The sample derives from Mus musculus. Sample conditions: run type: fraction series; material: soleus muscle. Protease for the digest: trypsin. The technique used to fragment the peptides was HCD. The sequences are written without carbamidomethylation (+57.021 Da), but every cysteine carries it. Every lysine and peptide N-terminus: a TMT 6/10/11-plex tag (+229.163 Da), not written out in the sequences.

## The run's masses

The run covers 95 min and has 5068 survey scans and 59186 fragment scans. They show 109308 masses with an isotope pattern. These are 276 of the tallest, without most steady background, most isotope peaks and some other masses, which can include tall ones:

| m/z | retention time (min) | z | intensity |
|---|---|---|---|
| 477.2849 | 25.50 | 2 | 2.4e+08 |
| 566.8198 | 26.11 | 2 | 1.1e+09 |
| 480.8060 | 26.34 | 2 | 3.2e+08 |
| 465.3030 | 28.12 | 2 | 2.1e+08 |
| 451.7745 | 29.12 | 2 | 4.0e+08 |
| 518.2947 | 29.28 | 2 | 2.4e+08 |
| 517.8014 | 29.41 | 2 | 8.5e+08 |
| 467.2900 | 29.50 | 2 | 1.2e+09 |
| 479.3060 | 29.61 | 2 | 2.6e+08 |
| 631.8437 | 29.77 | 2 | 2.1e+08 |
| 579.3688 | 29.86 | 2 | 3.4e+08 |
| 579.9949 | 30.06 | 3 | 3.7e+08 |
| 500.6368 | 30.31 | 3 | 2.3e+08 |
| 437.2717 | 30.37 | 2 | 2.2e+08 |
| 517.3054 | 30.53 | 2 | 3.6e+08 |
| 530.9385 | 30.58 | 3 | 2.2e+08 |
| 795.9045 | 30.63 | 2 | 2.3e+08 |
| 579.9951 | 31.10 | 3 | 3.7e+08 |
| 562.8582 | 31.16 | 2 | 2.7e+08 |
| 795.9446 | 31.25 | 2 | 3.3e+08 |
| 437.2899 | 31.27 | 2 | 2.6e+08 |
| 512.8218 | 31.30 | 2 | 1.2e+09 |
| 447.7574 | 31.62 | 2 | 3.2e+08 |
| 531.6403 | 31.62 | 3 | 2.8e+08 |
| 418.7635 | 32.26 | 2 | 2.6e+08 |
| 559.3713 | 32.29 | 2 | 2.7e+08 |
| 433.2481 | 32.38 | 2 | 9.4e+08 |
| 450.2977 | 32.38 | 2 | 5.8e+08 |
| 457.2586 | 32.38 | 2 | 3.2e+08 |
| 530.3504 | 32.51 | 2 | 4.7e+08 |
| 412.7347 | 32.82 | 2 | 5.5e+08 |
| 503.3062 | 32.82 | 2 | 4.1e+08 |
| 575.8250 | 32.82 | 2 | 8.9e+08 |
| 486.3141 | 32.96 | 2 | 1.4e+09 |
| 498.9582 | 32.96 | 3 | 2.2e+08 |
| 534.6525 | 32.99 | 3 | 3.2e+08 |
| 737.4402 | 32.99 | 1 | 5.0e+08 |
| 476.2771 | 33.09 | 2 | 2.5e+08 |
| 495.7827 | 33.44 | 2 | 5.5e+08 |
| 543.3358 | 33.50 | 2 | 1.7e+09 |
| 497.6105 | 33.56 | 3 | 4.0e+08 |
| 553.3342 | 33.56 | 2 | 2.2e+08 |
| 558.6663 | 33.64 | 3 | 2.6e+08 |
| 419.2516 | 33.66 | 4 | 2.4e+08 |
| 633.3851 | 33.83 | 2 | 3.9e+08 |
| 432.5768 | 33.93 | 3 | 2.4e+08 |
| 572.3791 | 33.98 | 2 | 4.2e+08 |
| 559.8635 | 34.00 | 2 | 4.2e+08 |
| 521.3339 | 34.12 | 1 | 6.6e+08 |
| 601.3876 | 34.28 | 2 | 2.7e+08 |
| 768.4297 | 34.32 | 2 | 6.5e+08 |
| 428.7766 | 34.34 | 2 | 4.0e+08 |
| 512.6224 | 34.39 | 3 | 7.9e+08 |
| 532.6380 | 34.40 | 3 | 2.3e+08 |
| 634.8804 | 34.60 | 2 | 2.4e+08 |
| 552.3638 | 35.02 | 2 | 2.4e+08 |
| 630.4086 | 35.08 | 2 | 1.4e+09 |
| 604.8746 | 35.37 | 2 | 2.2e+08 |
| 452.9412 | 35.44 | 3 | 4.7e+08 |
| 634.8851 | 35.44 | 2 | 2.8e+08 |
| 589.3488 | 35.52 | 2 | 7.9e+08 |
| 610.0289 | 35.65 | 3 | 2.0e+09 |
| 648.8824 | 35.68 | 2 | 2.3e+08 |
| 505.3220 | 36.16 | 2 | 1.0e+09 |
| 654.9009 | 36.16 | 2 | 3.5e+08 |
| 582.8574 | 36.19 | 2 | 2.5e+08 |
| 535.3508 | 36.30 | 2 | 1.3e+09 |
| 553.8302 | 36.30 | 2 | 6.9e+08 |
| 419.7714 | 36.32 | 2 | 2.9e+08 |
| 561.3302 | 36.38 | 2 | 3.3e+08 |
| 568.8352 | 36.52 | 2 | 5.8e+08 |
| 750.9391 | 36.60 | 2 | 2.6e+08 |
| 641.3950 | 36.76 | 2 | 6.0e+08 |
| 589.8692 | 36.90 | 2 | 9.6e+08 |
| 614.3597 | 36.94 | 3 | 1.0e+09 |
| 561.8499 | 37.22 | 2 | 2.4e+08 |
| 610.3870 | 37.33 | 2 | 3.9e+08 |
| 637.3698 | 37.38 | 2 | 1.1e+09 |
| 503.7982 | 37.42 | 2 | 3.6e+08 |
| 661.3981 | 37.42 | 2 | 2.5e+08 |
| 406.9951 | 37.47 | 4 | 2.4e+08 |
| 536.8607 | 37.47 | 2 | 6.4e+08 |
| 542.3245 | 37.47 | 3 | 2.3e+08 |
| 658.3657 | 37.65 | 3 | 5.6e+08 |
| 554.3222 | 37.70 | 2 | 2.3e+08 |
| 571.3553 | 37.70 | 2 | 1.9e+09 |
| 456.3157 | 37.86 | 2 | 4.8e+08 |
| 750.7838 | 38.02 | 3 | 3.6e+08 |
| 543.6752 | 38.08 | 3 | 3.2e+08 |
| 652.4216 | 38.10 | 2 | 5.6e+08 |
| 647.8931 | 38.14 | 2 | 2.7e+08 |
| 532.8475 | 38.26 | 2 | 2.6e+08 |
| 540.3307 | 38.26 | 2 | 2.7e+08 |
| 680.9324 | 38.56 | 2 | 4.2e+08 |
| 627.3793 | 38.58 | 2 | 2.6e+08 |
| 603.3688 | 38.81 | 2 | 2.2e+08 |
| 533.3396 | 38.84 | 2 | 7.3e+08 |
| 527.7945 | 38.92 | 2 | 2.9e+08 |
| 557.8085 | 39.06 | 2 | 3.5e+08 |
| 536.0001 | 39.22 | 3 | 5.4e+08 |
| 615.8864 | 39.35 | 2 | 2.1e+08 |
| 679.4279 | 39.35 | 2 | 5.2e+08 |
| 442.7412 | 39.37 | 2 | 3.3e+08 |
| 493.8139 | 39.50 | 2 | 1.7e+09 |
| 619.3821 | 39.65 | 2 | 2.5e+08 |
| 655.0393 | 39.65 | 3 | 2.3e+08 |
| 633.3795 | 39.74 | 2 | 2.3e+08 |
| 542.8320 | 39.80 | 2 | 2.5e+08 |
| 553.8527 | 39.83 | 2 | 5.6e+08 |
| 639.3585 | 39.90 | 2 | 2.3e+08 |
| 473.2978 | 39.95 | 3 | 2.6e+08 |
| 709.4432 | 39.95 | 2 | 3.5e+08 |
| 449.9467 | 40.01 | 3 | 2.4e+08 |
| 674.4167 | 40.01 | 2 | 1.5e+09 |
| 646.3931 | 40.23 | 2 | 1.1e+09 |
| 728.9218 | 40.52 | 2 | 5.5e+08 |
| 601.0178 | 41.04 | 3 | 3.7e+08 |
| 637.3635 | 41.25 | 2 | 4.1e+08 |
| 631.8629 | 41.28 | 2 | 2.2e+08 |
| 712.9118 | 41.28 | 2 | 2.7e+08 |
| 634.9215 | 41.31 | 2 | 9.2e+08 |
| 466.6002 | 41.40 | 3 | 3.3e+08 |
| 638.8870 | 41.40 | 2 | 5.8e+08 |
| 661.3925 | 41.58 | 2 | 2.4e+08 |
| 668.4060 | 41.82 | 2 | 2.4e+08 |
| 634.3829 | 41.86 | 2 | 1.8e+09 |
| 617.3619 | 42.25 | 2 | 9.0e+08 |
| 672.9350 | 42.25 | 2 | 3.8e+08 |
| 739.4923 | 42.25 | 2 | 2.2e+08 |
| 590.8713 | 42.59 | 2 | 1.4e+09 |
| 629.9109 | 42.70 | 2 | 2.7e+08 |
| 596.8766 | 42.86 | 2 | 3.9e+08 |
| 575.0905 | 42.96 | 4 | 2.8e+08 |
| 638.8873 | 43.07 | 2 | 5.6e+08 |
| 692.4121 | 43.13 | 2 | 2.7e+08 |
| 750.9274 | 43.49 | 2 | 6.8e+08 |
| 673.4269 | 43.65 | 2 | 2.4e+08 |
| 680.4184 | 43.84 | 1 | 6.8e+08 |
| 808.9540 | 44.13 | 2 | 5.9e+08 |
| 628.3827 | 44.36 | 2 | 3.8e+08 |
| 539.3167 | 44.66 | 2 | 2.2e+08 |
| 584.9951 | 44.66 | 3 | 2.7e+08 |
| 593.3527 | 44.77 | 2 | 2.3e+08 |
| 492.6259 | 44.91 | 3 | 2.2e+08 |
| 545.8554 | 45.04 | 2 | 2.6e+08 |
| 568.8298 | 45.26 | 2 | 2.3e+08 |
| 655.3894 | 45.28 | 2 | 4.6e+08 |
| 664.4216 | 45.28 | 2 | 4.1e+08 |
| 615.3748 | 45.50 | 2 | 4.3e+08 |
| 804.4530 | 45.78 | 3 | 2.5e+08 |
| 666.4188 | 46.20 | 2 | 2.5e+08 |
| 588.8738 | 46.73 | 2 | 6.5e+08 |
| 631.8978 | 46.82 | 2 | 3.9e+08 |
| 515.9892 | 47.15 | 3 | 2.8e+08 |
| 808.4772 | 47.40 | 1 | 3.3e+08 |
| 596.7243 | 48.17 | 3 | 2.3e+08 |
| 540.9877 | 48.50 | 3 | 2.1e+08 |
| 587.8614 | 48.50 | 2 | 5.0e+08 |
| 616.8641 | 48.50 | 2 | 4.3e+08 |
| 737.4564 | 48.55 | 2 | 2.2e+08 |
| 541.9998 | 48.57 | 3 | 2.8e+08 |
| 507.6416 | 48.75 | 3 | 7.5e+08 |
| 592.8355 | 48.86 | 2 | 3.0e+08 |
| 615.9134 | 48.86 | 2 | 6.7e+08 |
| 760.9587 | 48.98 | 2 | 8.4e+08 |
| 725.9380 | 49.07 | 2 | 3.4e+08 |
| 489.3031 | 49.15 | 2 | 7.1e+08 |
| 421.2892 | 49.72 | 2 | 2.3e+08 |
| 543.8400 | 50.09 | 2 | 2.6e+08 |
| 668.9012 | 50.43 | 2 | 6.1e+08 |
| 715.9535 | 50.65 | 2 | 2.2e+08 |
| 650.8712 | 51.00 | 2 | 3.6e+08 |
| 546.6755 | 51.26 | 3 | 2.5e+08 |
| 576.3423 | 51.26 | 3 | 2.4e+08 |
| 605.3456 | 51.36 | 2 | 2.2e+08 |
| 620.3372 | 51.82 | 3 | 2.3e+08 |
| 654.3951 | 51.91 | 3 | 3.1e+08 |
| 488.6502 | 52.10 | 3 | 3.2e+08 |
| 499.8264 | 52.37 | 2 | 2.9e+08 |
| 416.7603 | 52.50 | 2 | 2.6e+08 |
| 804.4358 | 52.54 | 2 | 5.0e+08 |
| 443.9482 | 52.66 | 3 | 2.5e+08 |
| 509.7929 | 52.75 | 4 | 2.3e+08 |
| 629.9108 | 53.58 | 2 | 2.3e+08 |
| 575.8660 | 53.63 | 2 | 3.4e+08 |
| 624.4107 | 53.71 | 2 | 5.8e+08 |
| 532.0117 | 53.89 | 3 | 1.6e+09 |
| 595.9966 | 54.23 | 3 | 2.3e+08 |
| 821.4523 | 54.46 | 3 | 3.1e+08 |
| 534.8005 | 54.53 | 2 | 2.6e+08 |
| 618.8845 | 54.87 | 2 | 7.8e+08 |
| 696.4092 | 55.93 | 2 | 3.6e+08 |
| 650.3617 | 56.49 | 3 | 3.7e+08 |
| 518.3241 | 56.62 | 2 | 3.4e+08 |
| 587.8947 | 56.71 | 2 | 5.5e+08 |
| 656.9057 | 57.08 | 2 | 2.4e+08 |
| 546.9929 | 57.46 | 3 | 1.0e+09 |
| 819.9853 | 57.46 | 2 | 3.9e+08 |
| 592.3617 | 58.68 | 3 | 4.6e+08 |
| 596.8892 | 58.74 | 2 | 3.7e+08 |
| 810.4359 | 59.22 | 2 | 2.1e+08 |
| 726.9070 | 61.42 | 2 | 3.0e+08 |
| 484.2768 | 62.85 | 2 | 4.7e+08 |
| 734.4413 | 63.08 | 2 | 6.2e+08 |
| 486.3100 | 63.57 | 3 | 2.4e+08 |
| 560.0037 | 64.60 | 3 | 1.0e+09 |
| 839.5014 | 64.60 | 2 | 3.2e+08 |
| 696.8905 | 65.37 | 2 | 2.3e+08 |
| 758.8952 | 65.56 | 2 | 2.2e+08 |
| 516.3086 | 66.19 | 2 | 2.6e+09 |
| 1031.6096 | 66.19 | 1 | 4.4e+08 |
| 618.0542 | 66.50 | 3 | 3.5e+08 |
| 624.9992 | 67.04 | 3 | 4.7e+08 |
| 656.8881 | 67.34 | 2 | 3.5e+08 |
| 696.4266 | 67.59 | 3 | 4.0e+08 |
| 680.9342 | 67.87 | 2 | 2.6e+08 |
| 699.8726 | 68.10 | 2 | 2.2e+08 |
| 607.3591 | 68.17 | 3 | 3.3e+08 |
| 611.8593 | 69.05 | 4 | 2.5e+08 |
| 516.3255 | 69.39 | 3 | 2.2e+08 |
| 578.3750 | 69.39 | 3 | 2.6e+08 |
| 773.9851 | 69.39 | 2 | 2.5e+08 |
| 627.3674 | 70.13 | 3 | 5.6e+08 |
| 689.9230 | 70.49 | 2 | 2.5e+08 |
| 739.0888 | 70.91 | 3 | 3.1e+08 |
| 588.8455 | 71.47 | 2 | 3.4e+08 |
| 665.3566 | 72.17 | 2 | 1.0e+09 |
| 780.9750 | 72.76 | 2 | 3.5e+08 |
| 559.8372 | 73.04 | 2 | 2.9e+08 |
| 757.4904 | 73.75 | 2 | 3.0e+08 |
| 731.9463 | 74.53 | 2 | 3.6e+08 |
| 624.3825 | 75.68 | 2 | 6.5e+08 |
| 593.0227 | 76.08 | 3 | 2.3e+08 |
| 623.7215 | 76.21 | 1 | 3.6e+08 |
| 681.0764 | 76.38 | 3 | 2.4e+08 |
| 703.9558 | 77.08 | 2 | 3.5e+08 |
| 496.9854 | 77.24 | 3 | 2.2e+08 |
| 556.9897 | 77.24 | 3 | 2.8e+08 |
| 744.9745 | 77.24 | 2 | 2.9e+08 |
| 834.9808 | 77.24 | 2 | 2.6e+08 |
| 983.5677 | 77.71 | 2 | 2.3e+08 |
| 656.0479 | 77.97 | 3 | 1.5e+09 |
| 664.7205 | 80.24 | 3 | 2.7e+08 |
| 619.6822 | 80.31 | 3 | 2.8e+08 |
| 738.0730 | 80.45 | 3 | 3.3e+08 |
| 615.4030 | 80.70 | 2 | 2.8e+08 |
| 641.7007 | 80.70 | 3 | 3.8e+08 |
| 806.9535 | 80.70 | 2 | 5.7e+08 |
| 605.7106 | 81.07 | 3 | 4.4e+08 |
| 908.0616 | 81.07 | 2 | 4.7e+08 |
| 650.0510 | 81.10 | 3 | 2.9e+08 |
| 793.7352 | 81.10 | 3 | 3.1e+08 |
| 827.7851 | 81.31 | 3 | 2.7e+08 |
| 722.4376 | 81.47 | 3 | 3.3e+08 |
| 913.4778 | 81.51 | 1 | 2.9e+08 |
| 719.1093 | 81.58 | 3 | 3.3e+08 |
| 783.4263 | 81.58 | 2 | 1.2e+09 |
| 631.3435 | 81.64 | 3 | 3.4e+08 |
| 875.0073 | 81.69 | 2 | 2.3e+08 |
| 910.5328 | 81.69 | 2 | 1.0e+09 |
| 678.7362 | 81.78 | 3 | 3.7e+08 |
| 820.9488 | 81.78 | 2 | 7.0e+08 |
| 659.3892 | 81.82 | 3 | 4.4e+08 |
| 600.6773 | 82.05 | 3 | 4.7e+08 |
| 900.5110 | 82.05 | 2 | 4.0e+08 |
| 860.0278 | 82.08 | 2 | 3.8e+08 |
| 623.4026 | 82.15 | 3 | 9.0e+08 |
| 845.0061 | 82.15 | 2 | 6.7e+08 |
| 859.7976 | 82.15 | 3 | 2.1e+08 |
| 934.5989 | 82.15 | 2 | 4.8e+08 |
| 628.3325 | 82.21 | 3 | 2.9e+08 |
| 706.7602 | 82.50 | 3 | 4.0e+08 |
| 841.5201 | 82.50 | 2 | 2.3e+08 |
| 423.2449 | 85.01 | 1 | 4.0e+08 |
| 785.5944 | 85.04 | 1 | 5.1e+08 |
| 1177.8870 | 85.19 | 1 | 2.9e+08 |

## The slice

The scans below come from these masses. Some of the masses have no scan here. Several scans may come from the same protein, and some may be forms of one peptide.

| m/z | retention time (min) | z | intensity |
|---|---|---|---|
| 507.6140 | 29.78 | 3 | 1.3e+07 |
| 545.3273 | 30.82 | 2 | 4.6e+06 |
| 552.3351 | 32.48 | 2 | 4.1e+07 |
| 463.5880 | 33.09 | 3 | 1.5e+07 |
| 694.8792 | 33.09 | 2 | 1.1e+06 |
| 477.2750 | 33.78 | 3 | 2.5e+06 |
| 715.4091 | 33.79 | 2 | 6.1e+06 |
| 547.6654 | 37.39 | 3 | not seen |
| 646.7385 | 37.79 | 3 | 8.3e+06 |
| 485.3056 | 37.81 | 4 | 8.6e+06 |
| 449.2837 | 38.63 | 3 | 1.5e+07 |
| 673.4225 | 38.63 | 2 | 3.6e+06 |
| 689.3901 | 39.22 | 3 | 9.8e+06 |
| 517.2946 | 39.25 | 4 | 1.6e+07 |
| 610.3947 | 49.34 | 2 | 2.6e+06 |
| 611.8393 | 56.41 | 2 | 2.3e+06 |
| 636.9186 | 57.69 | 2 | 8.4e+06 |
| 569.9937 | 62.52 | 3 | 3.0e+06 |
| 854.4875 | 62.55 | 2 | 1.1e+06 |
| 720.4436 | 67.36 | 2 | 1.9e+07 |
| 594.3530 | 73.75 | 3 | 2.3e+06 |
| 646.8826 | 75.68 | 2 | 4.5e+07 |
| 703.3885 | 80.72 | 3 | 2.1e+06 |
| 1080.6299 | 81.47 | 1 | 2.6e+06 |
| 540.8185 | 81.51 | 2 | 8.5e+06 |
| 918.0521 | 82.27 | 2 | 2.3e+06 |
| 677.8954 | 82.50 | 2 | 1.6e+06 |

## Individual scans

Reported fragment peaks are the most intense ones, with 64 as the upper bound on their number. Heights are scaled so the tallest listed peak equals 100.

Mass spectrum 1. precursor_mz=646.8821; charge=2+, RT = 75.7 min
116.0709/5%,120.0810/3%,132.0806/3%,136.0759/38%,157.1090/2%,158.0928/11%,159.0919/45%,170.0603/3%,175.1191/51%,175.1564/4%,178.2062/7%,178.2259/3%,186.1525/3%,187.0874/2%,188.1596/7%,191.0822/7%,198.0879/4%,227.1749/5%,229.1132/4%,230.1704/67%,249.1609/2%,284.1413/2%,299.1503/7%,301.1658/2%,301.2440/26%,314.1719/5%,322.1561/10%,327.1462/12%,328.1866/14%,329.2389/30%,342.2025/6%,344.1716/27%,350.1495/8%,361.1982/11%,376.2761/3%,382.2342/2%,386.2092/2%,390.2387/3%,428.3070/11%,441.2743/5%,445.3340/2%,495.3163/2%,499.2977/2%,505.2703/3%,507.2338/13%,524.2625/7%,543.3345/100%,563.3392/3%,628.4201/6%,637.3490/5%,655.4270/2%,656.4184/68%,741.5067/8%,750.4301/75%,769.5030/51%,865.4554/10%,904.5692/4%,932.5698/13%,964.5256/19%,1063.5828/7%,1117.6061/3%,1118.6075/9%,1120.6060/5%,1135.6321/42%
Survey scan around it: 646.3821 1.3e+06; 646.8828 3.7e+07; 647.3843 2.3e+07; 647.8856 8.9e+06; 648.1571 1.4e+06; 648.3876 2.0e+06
Best match: VVDLLYWR (prob. 99%)
Labelled peaks: 136.0759 imm. Y, 157.1090 y1-H2O, 158.0928 y1-NH3, 159.0919 imm. W, 175.1191 y1, 227.1749 int LL, 230.1704 cleaved tag, 301.2440 a1, 322.1561 int YW-CO, 328.1866 int VDL, 329.2389 b1, 342.2025 int DLL, 344.1716 y2-NH3, 350.1495 int YW, 361.1982 y2, 390.2387 int LLY, 428.3070 b2, 441.2743 int VDLL, 507.2338 y3-NH3, 524.2625 y3, 543.3345 b3, 628.4201 a4, 637.3490 y4, 656.4184 b4, 741.5067 a5, 750.4301 y5, 769.5030 b5, 865.4554 y6, 904.5692 a6, 932.5698 b6, 964.5256 y7

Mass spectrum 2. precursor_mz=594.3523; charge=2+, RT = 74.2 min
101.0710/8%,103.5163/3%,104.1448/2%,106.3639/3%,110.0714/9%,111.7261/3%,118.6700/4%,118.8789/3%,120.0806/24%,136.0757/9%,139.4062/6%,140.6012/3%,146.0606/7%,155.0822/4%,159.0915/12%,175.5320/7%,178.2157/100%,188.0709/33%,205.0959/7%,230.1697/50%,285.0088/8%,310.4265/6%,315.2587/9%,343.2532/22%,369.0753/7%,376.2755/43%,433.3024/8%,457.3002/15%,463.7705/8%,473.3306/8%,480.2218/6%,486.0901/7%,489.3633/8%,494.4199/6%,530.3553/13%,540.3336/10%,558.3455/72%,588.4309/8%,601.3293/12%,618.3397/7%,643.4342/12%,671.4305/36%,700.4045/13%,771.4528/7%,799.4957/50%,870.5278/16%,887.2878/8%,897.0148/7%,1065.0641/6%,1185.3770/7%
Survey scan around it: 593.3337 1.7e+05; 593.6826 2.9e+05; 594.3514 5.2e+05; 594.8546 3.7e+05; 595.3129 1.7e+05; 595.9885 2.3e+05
Best match: INTLQAIW (prob. 99%)
Labelled peaks: 101.0710 imm. Q, 159.0915 imm. W, 205.0959 y1, 230.1697 cleaved tag, 315.2587 a1, 343.2532 b1, 457.3002 b2, 530.3553 a3, 540.3336 b3-H2O, 558.3455 b3, 643.4342 a4, 671.4305 b4, 799.4957 b5, 870.5278 b6

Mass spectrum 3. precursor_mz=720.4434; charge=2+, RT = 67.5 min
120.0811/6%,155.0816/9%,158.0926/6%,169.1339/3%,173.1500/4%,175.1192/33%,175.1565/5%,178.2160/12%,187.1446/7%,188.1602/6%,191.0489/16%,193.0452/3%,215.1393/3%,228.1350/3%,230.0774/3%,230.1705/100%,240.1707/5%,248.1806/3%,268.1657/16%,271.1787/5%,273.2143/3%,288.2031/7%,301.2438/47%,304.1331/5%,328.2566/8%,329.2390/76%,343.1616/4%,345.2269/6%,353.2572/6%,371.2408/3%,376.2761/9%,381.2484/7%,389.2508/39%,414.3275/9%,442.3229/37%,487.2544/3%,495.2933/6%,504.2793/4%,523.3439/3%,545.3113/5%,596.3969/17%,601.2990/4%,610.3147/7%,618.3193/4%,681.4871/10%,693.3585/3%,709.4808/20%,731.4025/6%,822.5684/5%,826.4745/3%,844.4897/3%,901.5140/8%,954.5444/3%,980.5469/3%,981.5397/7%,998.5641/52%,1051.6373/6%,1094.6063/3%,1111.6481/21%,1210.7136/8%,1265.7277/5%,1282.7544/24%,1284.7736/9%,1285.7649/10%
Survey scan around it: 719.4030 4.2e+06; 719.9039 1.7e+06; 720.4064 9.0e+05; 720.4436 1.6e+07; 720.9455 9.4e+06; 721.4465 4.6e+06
Best match: VLPGILNDTLR (prob. 99%)
Labelled peaks: 155.0816 int PG, 158.0926 y1-NH3, 175.1192 y1, 187.1446 int TL-CO, 215.1393 int TL, 228.1350 int LN, 230.0774 int ND, 230.1705 cleaved tag, 268.1657 int LPG, 271.1787 y2-NH3, 288.2031 y2, 301.2438 a1, 329.2390 b1, 343.1616 int LND, 371.2408 y3-H2O, 381.2484 int LPGI, 389.2508 y3, 414.3275 a2, 442.3229 b2, 487.2544 y4-NH3, 495.2933 int PGILN, 504.2793 y4, 596.3969 b4, 601.2990 y5-NH3, 618.3193 y5, 681.4871 a5, 709.4808 b5, 731.4025 y6, 822.5684 b6, 826.4745 y7-H2O, 844.4897 y7, 901.5140 y8, 980.5469 y9-H2O, 981.5397 y9-NH3, 998.5641 y9, 1051.6373 b8, 1111.6481 y10

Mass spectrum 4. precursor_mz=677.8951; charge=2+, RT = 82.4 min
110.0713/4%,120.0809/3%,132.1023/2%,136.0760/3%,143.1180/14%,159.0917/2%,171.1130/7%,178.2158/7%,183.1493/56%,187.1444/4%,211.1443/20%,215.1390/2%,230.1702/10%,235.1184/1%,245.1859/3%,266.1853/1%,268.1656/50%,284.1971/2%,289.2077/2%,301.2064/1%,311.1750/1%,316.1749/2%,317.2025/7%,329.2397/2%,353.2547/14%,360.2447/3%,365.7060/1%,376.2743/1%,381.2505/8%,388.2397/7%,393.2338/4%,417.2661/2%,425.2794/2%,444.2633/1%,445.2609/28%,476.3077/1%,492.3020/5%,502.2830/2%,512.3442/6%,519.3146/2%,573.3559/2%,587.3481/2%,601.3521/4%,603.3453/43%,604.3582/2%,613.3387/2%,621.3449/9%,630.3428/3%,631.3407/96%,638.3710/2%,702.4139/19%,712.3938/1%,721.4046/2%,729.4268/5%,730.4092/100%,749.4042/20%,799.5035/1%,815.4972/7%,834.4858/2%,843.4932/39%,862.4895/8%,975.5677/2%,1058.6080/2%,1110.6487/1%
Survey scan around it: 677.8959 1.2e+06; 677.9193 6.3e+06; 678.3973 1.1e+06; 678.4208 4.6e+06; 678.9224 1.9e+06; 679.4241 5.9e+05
Best match: YVEQLLTLF (prob. 60%)
Labelled peaks: 120.0809 imm. F, 136.0760 imm. Y, 230.1702 cleaved tag, 393.2338 b1, 492.3020 b2, 621.3449 b3, 721.4046 a4, 749.4042 b4, 862.4895 b5, 975.5677 b6, 1058.6080 b7-H2O

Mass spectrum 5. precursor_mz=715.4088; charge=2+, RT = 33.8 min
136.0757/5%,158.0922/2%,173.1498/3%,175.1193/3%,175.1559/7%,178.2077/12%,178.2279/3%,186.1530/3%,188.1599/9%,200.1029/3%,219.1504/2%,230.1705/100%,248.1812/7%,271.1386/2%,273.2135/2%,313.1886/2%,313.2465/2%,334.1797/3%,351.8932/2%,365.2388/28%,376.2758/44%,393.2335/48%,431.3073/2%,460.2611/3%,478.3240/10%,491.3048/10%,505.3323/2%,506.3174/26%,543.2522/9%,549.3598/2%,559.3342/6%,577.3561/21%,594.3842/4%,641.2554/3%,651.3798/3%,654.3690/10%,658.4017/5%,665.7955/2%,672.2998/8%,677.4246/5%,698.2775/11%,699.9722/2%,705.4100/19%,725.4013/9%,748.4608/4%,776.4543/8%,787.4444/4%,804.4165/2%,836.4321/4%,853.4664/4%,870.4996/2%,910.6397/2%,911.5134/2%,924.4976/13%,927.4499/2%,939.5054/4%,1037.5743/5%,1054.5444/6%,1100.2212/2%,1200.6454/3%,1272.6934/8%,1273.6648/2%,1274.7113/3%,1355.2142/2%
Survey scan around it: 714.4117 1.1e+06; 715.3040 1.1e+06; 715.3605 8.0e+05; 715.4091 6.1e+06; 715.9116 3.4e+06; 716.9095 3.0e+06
Best match: YIAQAYDK (prob. 99%)
Labelled peaks: 136.0757 imm. Y, 200.1029 int AQ, 230.1705 cleaved tag, 271.1386 int AQA, 313.1886 int IAQ, 365.2388 a1, 376.2758 y1, 393.2335 b1, 478.3240 a2, 491.3048 y2, 506.3174 b2, 549.3598 a3, 559.3342 b3-H2O, 577.3561 b3, 654.3690 y3, 705.4100 b4, 725.4013 y4, 748.4608 a5, 776.4543 b5, 836.4321 y5-NH3, 853.4664 y5, 911.5134 a6, 924.4976 y6, 939.5054 b6, 1037.5743 y7, 1054.5444 b7

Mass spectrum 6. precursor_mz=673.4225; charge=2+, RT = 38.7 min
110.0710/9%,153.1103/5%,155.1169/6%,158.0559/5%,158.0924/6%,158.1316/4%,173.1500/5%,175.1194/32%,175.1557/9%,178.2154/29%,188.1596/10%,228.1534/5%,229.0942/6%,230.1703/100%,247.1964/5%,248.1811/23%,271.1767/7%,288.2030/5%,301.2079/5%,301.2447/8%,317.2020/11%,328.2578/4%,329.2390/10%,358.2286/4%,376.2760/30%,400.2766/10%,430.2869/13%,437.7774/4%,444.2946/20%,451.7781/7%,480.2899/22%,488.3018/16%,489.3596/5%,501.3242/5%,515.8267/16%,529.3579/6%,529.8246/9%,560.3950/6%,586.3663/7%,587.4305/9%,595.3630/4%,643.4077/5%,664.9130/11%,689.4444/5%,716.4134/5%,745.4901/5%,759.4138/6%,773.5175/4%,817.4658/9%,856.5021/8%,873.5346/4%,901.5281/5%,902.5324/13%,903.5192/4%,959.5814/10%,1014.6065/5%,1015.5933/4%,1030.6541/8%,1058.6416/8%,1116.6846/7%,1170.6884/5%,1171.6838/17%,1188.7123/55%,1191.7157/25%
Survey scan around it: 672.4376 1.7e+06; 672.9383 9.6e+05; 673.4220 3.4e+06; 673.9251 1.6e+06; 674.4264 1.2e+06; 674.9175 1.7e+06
Best match: KWEGVLR (prob. 95%)
Labelled peaks: 158.0924 y1-NH3, 175.1194 y1, 230.1703 cleaved tag, 271.1767 y2-NH3, 288.2030 y2, 444.2946 y4, 480.2899 b4(2+), 529.8246 b5(2+), 586.3663 b6(2+), 587.4305 b1, 664.9130 p-NH3(2+), 759.4138 y6, 773.5175 b2, 959.5814 b4, 1058.6416 b5

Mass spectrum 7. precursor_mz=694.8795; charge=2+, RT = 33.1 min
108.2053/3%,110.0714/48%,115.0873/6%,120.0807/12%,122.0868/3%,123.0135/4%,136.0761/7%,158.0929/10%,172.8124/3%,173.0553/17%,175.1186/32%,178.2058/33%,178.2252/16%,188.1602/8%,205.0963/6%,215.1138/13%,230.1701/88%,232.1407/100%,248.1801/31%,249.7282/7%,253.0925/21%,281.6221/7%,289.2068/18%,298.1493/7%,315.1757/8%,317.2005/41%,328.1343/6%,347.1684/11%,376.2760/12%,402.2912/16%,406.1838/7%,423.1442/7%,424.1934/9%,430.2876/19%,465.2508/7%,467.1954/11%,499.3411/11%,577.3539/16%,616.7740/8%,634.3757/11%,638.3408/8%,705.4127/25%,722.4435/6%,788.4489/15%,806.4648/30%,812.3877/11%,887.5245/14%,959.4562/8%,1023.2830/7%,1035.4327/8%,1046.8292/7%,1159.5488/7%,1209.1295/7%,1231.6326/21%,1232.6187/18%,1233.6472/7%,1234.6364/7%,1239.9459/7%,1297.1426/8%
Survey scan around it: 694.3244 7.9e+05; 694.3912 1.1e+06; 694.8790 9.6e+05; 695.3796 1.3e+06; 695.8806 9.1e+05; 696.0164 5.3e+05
Best match: SLFGATVHDGR (prob. 99%)
Labelled peaks: 110.0714 imm. H, 120.0807 imm. F, 158.0929 y1-NH3, 173.0553 int DG, 175.1186 y1, 205.0963 int FG, 215.1138 y2-NH3, 230.1701 cleaved tag, 232.1407 y2, 253.0925 int HD, 289.2068 a1, 317.2005 b1, 347.1684 y3, 402.2912 a2, 430.2876 b2, 467.1954 y4-NH3, 577.3539 b3, 634.3757 b4, 705.4127 b5, 788.4489 b6-H2O, 806.4648 b6, 812.3877 y8, 887.5245 b7-H2O, 959.4562 y9

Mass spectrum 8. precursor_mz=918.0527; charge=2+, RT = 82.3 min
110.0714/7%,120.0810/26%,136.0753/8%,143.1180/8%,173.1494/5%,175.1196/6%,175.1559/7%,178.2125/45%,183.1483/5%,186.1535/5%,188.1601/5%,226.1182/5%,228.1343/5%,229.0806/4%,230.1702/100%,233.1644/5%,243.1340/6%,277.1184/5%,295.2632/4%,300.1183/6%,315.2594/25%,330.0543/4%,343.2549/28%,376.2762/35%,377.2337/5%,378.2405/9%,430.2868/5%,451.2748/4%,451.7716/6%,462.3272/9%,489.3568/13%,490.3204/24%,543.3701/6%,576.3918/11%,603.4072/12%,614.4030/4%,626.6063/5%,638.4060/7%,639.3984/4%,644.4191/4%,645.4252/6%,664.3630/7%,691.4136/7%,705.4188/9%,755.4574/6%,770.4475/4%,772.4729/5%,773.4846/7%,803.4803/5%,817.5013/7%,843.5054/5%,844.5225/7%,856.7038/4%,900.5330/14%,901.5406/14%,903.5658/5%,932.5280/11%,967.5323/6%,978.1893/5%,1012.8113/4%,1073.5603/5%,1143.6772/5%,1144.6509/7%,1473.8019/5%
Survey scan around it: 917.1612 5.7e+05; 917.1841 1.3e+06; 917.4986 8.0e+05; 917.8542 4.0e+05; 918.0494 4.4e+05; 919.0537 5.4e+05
Best match: LFLVDDLVDSLK (prob. 95%)
Labelled peaks: 120.0810 imm. F, 230.1702 cleaved tag, 315.2594 a1, 343.2549 b1, 376.2762 y1, 462.3272 a2, 489.3568 y2, 490.3204 b2, 576.3918 y3, 603.4072 b3, 691.4136 y4, 772.4729 y5-H2O, 817.5013 b5, 903.5658 y6, 932.5280 b6

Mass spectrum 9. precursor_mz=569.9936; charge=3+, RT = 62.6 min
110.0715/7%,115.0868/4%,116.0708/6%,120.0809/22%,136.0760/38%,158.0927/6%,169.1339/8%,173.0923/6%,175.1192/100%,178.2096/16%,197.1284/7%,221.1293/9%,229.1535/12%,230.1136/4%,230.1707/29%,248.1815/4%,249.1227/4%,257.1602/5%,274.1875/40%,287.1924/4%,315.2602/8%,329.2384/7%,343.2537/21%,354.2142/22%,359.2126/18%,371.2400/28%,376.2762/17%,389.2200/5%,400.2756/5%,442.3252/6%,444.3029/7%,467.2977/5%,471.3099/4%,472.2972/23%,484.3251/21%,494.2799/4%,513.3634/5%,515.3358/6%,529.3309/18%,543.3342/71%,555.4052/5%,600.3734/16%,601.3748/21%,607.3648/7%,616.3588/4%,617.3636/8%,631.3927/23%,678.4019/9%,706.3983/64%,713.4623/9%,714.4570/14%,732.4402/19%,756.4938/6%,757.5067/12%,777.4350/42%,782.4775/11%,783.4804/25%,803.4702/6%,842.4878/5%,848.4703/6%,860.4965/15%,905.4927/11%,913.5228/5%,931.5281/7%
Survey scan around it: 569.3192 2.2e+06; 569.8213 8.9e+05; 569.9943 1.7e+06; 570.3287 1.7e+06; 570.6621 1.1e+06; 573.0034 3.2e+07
Best match: EIAYAAGATFLPVR (prob. 99%)
Labelled peaks: 120.0809 imm. F, 136.0760 imm. Y, 158.0927 y1-NH3, 169.1339 int PV-CO, 173.0923 int AT, 175.1192 y1, 197.1284 int PV, 221.1293 int TF-CO, 230.1136 int GAT, 230.1707 cleaved tag, 249.1227 int TF, 257.1602 y2-NH3, 274.1875 y2, 354.2142 y3-NH3, 359.2126 b1, 371.2400 y3, 389.2200 y11(3+), 444.3029 a2, 467.2977 y4-NH3, 472.2972 b2, 484.3251 y4, 515.3358 a3, 543.3342 b3, 631.3927 y5, 678.4019 a4, 706.3983 b4, 732.4402 y6, 777.4350 b5, 803.4702 y7, 842.4878 y8-H2O, 848.4703 b6, 860.4965 y8, 905.4927 b7, 913.5228 y9-H2O, 931.5281 y9

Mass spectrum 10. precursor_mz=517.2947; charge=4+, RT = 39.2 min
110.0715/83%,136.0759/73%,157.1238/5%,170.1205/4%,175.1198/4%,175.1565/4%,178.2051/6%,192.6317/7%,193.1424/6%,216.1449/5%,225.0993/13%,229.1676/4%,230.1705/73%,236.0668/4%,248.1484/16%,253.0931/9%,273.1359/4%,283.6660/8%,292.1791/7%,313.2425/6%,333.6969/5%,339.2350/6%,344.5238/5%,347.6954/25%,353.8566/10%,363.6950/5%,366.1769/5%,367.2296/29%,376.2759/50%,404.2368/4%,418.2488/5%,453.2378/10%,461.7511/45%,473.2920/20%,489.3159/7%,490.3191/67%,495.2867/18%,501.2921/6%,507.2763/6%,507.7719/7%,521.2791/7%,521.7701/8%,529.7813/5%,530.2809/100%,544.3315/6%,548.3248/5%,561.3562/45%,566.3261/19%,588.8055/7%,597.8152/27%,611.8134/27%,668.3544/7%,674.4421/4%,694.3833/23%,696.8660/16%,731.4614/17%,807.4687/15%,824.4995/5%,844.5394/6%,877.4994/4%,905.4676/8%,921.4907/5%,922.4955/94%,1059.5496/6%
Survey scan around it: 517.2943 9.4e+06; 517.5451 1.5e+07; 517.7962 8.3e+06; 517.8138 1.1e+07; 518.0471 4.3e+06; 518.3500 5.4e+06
Best match: HQAQIDHYLGLANK (prob. 99%)
Labelled peaks: 110.0715 imm. H, 136.0759 imm. Y, 225.0993 int DH-CO, 230.1705 cleaved tag, 248.1484 b2(2+), 253.0931 int DH, 283.6660 b3(2+), 339.2350 a1, 347.6954 b4(2+), 353.8566 b7(3+), 366.1769 int IDH, 367.2296 b1, 376.2759 y1, 404.2368 b5(2+), 453.2378 b6-NH3(2+), 461.7511 b6(2+), 473.2920 y2-NH3, 490.3191 y2, 495.2867 b2, 521.2791 b7-H2O(2+), 521.7701 b7-NH3(2+), 530.2809 b7(2+), 544.3315 y3-NH3, 561.3562 y3, 566.3261 b3, 611.8134 b8(2+), 668.3544 b9(2+), 674.4421 y4, 694.3833 b4, 696.8660 b10(2+), 731.4614 y5, 807.4687 b5, 844.5394 y6, 905.4676 b6-NH3, 922.4955 b6, 1059.5496 b7

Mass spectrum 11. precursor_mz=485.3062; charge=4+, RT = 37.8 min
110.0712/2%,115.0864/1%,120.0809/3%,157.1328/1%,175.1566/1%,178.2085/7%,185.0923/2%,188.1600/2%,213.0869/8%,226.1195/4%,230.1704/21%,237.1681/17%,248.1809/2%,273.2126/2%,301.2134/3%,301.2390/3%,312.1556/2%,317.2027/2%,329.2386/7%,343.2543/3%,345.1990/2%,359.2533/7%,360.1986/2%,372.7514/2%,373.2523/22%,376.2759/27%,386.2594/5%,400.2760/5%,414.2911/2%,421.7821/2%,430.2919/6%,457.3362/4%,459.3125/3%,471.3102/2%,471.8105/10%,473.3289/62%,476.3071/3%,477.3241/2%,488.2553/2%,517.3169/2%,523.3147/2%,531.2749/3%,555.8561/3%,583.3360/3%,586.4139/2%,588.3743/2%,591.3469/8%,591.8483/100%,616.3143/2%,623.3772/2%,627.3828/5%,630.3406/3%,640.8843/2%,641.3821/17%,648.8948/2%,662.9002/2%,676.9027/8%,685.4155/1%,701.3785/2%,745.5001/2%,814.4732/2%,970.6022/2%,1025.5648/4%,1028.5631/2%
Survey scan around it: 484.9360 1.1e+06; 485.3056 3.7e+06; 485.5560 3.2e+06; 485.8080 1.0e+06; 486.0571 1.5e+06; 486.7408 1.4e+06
Best match: ASKPQPDVALPK (prob. 99%)
Labelled peaks: 185.0923 int PD-CO, 213.0869 int PD, 226.1195 int PQ, 230.1704 cleaved tag, 237.1681 y2(2+), 273.2126 a1, 312.1556 int PDV, 359.2533 y1-NH3, 373.2523 b3(2+), 376.2759 y1, 421.7821 b4(2+), 473.3289 y2, 583.3360 b7-NH3(2+), 586.4139 y3, 591.8483 b7(2+), 641.3821 b8(2+), 676.9027 b9(2+), 745.5001 b3, 970.6022 b5

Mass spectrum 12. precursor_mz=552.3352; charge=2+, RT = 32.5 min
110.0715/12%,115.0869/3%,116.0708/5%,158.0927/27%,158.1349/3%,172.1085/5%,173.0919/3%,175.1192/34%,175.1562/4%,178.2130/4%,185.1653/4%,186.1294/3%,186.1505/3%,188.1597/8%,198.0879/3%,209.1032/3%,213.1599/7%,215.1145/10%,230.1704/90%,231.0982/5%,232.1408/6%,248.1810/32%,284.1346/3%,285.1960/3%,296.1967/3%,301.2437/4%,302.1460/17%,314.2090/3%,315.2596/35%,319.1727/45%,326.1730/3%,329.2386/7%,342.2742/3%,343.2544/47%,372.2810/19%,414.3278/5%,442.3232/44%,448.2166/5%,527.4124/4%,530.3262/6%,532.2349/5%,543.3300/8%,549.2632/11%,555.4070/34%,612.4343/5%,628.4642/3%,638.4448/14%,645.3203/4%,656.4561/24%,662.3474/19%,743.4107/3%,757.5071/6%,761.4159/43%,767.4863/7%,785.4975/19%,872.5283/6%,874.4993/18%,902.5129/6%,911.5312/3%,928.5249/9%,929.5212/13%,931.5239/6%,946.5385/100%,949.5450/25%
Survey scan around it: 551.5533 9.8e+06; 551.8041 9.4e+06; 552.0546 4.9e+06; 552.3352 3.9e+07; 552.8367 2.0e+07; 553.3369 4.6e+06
Best match: IVITDTGR (prob. 80%)
Labelled peaks: 158.0927 y1-NH3, 175.1192 y1, 185.1653 int VI-CO, 213.1599 int VI, 215.1145 y2-NH3, 230.1704 cleaved tag, 232.1408 y2, 296.1967 int VIT-H2O, 314.2090 int VIT, 315.2596 a1, 343.2544 b1, 414.3278 a2, 442.3232 b2, 448.2166 y4, 527.4124 a3, 532.2349 y5-NH3, 543.3300 p-H2O(2+), 549.2632 y5, 555.4070 b3, 628.4642 a4, 638.4448 b4-H2O, 645.3203 y6-NH3, 656.4561 b4, 662.3474 y6, 743.4107 y7-H2O, 761.4159 y7, 872.5283 b6

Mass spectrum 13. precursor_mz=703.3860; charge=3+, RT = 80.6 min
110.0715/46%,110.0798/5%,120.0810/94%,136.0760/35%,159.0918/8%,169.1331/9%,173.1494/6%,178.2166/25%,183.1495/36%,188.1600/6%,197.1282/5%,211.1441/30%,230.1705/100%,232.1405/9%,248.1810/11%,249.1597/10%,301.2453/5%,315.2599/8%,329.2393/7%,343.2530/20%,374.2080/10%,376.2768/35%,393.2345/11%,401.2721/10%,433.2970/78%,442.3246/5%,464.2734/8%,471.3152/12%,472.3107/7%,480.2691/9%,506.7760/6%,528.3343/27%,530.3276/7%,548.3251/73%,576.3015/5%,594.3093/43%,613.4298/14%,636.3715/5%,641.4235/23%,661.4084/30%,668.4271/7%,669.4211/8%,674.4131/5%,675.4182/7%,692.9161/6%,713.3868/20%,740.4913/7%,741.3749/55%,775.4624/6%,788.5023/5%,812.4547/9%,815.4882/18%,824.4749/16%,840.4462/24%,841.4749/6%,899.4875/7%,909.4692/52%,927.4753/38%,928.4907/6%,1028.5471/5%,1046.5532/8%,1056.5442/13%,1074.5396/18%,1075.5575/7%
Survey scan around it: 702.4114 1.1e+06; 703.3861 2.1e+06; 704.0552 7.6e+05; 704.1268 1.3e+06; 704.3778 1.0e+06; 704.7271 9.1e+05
Best match: YSNFVSFPLYLN[+0.9840]GK (prob. 99%)
Labelled peaks: 120.0810 imm. F, 136.0760 imm. Y, 183.1495 int PL-CO, 211.1441 int PL, 230.1705 cleaved tag, 374.2080 int PLY, 376.2768 y1, 393.2345 b1, 433.2970 y2, 480.2691 b2, 548.3251 y3, 576.3015 b3-H2O, 594.3093 b3, 661.4084 y4, 713.3868 a4, 741.3749 b4, 812.4547 a5, 824.4749 y5, 840.4462 b5, 899.4875 a6, 909.4692 b6-H2O, 927.4753 b6, 1046.5532 a7, 1056.5442 b7-H2O, 1074.5396 b7

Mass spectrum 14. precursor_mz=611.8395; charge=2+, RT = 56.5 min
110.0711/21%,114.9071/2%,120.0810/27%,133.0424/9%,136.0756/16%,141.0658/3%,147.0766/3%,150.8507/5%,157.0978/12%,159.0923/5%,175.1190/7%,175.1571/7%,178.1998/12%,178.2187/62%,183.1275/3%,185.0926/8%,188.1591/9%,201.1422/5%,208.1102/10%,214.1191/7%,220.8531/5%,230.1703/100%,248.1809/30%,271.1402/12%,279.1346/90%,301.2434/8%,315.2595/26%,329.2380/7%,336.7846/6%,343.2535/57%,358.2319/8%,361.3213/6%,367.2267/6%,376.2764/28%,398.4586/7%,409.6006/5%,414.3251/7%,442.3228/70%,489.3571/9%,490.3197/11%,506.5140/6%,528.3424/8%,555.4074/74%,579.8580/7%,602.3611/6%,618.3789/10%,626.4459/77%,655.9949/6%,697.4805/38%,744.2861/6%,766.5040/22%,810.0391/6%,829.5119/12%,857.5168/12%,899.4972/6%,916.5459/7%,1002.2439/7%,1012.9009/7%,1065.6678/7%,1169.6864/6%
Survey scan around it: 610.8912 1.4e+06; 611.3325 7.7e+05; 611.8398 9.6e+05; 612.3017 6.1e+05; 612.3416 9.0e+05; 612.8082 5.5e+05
Best match: LVLAACSPY (prob. 99%)
Labelled peaks: 133.0424 imm. C(cam), 136.0756 imm. Y, 157.0978 int SP-CO, 185.0926 int SP, 230.1703 cleaved tag, 279.1346 y2, 315.2595 a1, 343.2535 b1, 414.3251 a2, 442.3228 b2, 555.4074 b3, 626.4459 b4, 697.4805 b5, 829.5119 a6, 857.5168 b6

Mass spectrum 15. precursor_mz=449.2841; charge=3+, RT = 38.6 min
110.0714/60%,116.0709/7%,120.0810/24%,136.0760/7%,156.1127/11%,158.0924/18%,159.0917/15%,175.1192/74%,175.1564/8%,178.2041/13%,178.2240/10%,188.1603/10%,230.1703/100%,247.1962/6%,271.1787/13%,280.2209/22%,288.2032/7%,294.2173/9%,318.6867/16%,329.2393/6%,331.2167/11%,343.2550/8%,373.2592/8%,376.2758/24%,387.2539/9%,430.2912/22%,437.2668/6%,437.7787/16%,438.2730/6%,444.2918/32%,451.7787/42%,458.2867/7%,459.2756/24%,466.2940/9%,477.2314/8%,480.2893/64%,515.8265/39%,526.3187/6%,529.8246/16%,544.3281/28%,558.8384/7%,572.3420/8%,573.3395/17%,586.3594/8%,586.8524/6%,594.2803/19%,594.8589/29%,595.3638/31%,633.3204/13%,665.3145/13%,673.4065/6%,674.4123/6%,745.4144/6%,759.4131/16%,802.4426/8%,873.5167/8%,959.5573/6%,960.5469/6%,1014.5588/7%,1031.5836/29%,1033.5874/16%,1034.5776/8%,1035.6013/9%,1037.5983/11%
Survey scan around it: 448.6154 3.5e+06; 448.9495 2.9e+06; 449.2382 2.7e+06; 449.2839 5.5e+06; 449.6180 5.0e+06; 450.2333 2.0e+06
Same neutral mass as scan 6, in a different charge state and at about the same time. Recurring here: that scan's b4(2+), b5(2+), b6(2+), y1, y2, y4 and y6.
Best match: KWEGVLR (prob. 98%)
Labelled peaks: 158.0924 y1-NH3, 159.0917 imm. W, 175.1192 y1, 230.1703 cleaved tag, 271.1787 y2-NH3, 288.2032 y2, 294.2173 b1(2+), 387.2539 b2(2+), 444.2918 y4, 451.7787 b3(2+), 480.2893 b4(2+), 529.8246 b5(2+), 573.3395 y5, 586.3594 b6(2+), 759.4131 y6

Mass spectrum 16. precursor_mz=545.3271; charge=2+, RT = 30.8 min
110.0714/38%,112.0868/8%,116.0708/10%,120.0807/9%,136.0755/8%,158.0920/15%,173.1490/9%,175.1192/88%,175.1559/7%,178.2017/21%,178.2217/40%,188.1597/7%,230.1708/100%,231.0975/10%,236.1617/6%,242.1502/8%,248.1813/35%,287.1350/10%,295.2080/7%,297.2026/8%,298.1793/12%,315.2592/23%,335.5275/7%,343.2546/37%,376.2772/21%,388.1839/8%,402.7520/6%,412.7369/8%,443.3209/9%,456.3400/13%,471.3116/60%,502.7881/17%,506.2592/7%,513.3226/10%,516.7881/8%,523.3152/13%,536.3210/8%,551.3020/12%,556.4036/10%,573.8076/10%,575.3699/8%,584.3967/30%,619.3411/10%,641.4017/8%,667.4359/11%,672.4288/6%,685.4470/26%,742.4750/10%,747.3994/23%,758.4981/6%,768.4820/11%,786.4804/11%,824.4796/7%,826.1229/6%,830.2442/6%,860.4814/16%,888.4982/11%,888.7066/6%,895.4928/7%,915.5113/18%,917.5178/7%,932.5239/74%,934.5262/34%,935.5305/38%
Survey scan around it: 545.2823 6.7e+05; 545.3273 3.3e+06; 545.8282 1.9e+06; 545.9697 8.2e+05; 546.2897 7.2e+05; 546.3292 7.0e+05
Best match: LQLTTER (prob. 99%)
Labelled peaks: 112.0868 imm. R-NH3, 158.0920 y1-NH3, 175.1192 y1, 230.1708 cleaved tag, 287.1350 y2-NH3, 315.2592 a1, 343.2546 b1, 388.1839 y3-NH3, 443.3209 a2, 471.3116 b2, 506.2592 y4, 536.3210 p-H2O(2+), 556.4036 a3, 584.3967 b3, 619.3411 y5, 667.4359 b4-H2O, 685.4470 b4, 747.3994 y6, 768.4820 b5-H2O

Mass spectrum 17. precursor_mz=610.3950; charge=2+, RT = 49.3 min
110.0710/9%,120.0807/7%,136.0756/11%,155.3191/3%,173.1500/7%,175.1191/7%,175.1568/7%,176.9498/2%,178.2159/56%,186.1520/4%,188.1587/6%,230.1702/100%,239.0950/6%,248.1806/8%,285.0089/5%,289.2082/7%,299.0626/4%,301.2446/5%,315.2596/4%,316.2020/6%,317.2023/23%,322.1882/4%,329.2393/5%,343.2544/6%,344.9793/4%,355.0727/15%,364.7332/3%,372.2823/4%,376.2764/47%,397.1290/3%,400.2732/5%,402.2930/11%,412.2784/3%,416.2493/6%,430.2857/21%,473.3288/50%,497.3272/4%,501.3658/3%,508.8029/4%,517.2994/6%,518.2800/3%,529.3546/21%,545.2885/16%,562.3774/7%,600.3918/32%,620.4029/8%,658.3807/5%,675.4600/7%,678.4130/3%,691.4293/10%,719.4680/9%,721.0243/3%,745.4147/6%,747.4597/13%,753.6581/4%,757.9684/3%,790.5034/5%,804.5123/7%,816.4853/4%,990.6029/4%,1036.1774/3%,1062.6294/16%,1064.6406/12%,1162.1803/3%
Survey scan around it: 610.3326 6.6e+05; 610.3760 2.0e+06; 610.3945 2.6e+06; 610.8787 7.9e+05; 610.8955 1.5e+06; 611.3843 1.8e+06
Best match: SLVAFPK (prob. 99%)
Labelled peaks: 120.0807 imm. F, 230.1702 cleaved tag, 289.2082 a1, 317.2023 b1, 376.2764 y1, 402.2930 a2, 412.2784 b2-H2O, 430.2857 b2, 473.3288 y2, 529.3546 b3, 600.3918 b4, 620.4029 y3, 691.4293 y4, 719.4680 a5, 747.4597 b5, 790.5034 y5

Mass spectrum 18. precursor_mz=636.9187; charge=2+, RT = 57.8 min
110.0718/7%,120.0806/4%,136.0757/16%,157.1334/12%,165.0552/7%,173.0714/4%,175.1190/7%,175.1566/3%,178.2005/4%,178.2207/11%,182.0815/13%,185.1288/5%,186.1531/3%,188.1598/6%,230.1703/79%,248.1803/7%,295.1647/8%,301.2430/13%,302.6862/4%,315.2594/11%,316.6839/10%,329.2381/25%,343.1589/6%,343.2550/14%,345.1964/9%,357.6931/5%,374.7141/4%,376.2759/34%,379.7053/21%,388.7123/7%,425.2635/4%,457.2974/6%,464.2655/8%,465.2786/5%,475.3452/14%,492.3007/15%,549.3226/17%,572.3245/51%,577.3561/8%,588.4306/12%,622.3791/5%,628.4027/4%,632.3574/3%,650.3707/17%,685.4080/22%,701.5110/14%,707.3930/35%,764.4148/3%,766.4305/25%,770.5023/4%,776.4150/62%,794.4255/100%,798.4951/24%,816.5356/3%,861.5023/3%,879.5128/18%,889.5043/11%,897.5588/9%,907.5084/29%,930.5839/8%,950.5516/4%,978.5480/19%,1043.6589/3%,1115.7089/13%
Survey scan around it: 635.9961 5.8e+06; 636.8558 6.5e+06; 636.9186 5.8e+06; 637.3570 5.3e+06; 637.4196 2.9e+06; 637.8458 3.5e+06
Best match: LNDLLVK (prob. 98%)
Labelled peaks: 230.1703 cleaved tag, 315.2594 a1, 343.1589 int NDL, 343.2550 b1, 376.2759 y1, 457.2974 b2, 475.3452 y2, 572.3245 b3, 588.4306 y3, 628.4027 p-NH3(2+), 685.4080 b4, 701.5110 y4, 770.5023 a5, 798.4951 b5, 816.5356 y5, 897.5588 b6, 930.5839 y6

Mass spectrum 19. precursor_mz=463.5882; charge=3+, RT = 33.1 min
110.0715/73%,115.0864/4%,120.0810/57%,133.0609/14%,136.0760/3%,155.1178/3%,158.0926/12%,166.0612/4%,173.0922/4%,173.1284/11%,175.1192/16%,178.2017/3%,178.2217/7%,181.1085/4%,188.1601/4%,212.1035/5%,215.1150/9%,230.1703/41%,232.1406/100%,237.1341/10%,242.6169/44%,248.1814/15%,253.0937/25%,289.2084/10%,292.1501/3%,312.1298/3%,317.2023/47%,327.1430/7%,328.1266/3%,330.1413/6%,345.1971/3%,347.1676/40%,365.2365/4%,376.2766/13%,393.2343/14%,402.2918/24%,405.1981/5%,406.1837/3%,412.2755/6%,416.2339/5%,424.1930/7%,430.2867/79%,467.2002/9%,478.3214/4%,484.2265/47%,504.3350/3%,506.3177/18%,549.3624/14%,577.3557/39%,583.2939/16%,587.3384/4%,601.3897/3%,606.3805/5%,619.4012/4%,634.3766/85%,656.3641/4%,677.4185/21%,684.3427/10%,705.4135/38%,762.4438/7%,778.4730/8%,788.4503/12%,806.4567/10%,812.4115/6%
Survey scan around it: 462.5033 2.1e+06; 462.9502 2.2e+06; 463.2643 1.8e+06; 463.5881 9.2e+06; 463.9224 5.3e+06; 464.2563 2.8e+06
Same neutral mass as scan 7, at another charge and at about the same time. Recurring here: scan 7's b2, b3, b4, b5, b6, y1, y2 and y3.
Best match: SLFGATVHDGR (prob. 99%)
Labelled peaks: 110.0715 imm. H, 120.0810 imm. F, 158.0926 y1-NH3, 173.0922 int AT, 175.1192 y1, 215.1150 y2-NH3, 230.1703 cleaved tag, 232.1406 y2, 237.1341 int VH, 242.6169 y4(2+), 253.0937 int HD, 289.2084 a1, 292.1501 y5(2+), 317.2023 b1, 330.1413 y3-NH3, 347.1676 y3, 402.2918 a2, 412.2755 b2-H2O, 430.2867 b2, 467.2002 y4-NH3, 484.2265 y4, 549.3624 a3, 577.3557 b3, 583.2939 y5, 606.3805 a4, 634.3766 b4, 677.4185 a5, 684.3427 y6, 705.4135 b5, 788.4503 b6-H2O, 806.4567 b6

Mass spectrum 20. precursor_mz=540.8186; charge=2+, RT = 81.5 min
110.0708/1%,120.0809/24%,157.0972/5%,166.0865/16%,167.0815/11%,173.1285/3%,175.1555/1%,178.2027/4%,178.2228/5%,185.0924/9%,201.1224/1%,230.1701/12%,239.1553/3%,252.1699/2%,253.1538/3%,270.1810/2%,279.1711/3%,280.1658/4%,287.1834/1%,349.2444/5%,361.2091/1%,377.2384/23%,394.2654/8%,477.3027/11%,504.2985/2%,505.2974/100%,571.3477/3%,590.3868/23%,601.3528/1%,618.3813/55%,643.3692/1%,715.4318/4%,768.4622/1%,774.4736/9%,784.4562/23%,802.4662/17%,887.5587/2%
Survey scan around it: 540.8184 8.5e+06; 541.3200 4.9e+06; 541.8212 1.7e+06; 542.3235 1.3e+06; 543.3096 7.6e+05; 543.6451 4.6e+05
Best match: FQIPSIF (prob. 99%)
Labelled peaks: 120.0809 imm. F, 157.0972 int PS-CO, 166.0865 y1, 167.0815 int PS-H2O, 173.1285 int SI-CO, 185.0924 int PS, 201.1224 int SI, 230.1701 cleaved tag, 279.1711 y2, 349.2444 a1, 377.2384 b1, 477.3027 a2, 505.2974 b2, 590.3868 a3, 601.3528 b3-NH3, 618.3813 b3, 715.4318 b4, 774.4736 a5, 784.4562 b5-H2O, 802.4662 b5

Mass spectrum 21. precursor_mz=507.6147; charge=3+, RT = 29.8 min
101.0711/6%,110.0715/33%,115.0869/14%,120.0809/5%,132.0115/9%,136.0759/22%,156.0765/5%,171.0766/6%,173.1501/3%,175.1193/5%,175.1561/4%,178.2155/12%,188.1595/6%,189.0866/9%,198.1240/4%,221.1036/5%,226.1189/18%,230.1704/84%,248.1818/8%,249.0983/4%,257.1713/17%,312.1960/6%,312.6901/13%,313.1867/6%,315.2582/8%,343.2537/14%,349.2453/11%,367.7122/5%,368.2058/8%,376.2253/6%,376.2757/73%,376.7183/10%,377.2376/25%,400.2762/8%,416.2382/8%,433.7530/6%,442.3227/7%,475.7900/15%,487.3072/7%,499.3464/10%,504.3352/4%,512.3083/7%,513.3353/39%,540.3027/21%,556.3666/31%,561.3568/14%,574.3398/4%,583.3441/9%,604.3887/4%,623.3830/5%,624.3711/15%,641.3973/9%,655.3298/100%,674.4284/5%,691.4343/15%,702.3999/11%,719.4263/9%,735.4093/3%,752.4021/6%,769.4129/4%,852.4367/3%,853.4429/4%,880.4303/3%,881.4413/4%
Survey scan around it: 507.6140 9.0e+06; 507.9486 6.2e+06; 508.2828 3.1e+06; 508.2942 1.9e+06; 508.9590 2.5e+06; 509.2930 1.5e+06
Best match: FYDPQQHK (prob. 99%)
Labelled peaks: 101.0711 imm. Q, 110.0715 imm. H, 120.0809 imm. F, 136.0759 imm. Y, 198.1240 int PQ-CO, 226.1189 int PQ, 230.1704 cleaved tag, 257.1713 y2(2+), 312.6901 y3-NH3(2+), 349.2453 a1, 376.2757 y1, 376.7183 y4-NH3(2+), 377.2376 b1, 433.7530 y5(2+), 512.3083 a2, 513.3353 y2, 540.3027 b2, 623.3830 y3-H2O, 624.3711 y3-NH3, 641.3973 y3, 655.3298 b3

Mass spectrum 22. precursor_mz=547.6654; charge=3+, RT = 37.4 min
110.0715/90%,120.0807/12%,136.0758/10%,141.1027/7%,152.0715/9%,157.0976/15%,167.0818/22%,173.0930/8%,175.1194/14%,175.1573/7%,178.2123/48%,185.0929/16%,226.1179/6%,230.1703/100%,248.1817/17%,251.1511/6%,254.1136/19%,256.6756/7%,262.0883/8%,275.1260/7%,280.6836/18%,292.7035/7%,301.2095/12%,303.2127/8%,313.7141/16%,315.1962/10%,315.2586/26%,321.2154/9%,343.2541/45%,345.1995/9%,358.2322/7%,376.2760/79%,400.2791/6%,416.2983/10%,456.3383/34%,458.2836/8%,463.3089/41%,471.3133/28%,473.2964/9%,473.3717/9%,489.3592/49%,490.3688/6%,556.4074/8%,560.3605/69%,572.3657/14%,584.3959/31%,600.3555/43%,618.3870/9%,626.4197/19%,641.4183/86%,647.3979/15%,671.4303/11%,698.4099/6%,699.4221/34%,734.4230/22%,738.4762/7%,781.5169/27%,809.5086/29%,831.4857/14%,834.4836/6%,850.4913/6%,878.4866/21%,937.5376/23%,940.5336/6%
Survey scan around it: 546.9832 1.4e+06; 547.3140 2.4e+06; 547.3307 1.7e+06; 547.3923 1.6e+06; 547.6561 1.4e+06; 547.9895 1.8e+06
Best match: LLQGPAPSSPSK selected as M+1 (prob. 99%)
Labelled peaks: 226.1179 int GPA, 230.1703 cleaved tag, 280.6836 y3(2+), 315.1962 y4-H2O(2+), 315.2586 a1, 343.2541 b1, 376.2760 y1, 456.3383 b2, 463.3089 y2, 556.4074 a3, 560.3605 y3, 584.3959 b3, 641.4183 b4, 647.3979 y4, 734.4230 y5, 738.4762 b5, 781.5169 a6, 809.5086 b6

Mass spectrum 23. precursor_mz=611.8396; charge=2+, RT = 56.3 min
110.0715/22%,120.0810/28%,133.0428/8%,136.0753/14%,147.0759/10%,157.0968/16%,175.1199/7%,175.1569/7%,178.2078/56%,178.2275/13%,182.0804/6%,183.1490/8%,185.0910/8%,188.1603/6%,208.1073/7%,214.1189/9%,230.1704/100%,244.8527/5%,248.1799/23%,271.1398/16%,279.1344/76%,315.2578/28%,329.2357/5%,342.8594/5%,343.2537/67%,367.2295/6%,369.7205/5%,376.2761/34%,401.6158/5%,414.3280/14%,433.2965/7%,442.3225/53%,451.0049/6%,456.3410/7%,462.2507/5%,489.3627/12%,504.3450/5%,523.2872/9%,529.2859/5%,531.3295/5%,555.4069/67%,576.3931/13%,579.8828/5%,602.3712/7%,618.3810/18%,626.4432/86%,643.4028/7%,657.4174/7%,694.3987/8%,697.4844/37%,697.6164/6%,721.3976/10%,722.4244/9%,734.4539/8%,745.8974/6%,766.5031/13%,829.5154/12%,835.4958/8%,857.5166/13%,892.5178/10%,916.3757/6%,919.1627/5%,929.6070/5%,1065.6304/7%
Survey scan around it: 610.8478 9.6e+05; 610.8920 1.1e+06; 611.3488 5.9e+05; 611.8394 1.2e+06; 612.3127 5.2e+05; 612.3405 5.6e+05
Same precursor as scan 14 and at about the same time. Recurring here: that scan's b1, b2, b3, b4, b5, b6 and y2.
Best match: LVLAACSPY (prob. 99%)
Labelled peaks: 133.0428 imm. C(cam), 136.0753 imm. Y, 157.0968 int SP-CO, 182.0804 y1, 185.0910 int SP, 230.1704 cleaved tag, 279.1344 y2, 315.2578 a1, 343.2537 b1, 414.3280 a2, 442.3225 b2, 555.4069 b3, 626.4432 b4, 697.4844 b5, 829.5154 a6, 857.5166 b6

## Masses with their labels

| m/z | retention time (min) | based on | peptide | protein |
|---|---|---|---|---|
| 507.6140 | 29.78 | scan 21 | FYDPQQHK | Coq8a |
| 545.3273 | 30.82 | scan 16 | LQLTTER | Cul5 |
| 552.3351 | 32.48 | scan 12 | IVITDTGR (uncertain) | - |
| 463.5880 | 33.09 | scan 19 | SLFGATVHDGR | Klhl40 |
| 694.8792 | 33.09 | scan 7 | SLFGATVHDGR | Klhl40 |
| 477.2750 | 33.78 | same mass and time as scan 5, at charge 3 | YIAQAYDK | Trap1 |
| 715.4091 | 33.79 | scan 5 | YIAQAYDK | Trap1 |
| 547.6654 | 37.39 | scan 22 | LLQGPAPSSPSK selected as M+1 | Perm1 |
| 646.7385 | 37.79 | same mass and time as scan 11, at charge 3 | ASKPQPDVALPK | Perm1 |
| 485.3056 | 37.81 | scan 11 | ASKPQPDVALPK | Perm1 |
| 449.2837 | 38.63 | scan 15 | KWEGVLR | Klhl40 |
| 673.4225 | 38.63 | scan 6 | KWEGVLR | Klhl40 |
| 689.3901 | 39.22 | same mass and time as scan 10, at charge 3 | HQAQIDHYLGLANK | Rtn4 |
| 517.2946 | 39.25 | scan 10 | HQAQIDHYLGLANK | Rtn4 |
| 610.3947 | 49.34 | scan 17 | SLVAFPK | Cul5 |
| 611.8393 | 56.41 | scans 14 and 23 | LVLAACSPY | Klhl40 |
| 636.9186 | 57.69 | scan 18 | LNDLLVK | Trap1 (or a close relative) |
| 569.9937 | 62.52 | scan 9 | EIAYAAGATFLPVR | Klhl40 |
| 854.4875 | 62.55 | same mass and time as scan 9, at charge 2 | EIAYAAGATFLPVR | Klhl40 |
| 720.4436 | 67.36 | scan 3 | VLPGILNDTLR | Klhl40 |
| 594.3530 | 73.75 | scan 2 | INTLQAIW | Trap1 |
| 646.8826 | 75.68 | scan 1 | VVDLLYWR | Rtn4 |
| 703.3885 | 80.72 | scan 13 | YSNFVSFPLYLN[+0.9840]GK | Trap1 |
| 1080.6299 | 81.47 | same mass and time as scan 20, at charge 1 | FQIPSIF | Klhl40 |
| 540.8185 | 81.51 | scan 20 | FQIPSIF | Klhl40 |
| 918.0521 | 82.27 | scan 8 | LFLVDDLVDSLK | Rtn4 |
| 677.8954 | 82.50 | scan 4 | YVEQLLTLF (uncertain) | Cul5, if the peptide is right |

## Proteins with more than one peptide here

- Scans 1, 8 and 10: 3 peptides of Reticulon-4 (Rtn4, Q99P72). These scans cover residues 975-982, 1079-1090 and 1128-1141 of its 1162 residues.
- Scans 2, 5, 13 and 18: 4 peptides of Heat shock protein 75 kDa, mitochondrial (Trap1, Q9CQN1). These scans cover residues 279-292, 294-301, 319-326 and 695-701 of its 706 residues. 1 of the peptides could also come from a close relative.
- Scans 3, 6, 7, 9, 14, 15, 19, 20 and 23: 6 peptides of Kelch-like protein 40 (Klhl40, Q9D783). These scans cover residues 49-57, 111-117, 301-311, 501-511 and 592-612 of its 621 residues.
- Scans 11 and 22: 2 peptides of PGC-1 and ERR-induced regulator in muscle protein 1 (Perm1, Q149B8). These scans cover residues 141-152 and 296-307 of its 807 residues.
- Scans 16 and 17: 2 peptides of Cullin-5 (Cul5, Q9D5V5). These scans cover residues 636-642 and 692-698 of its 780 residues. Scan 4 may belong here too.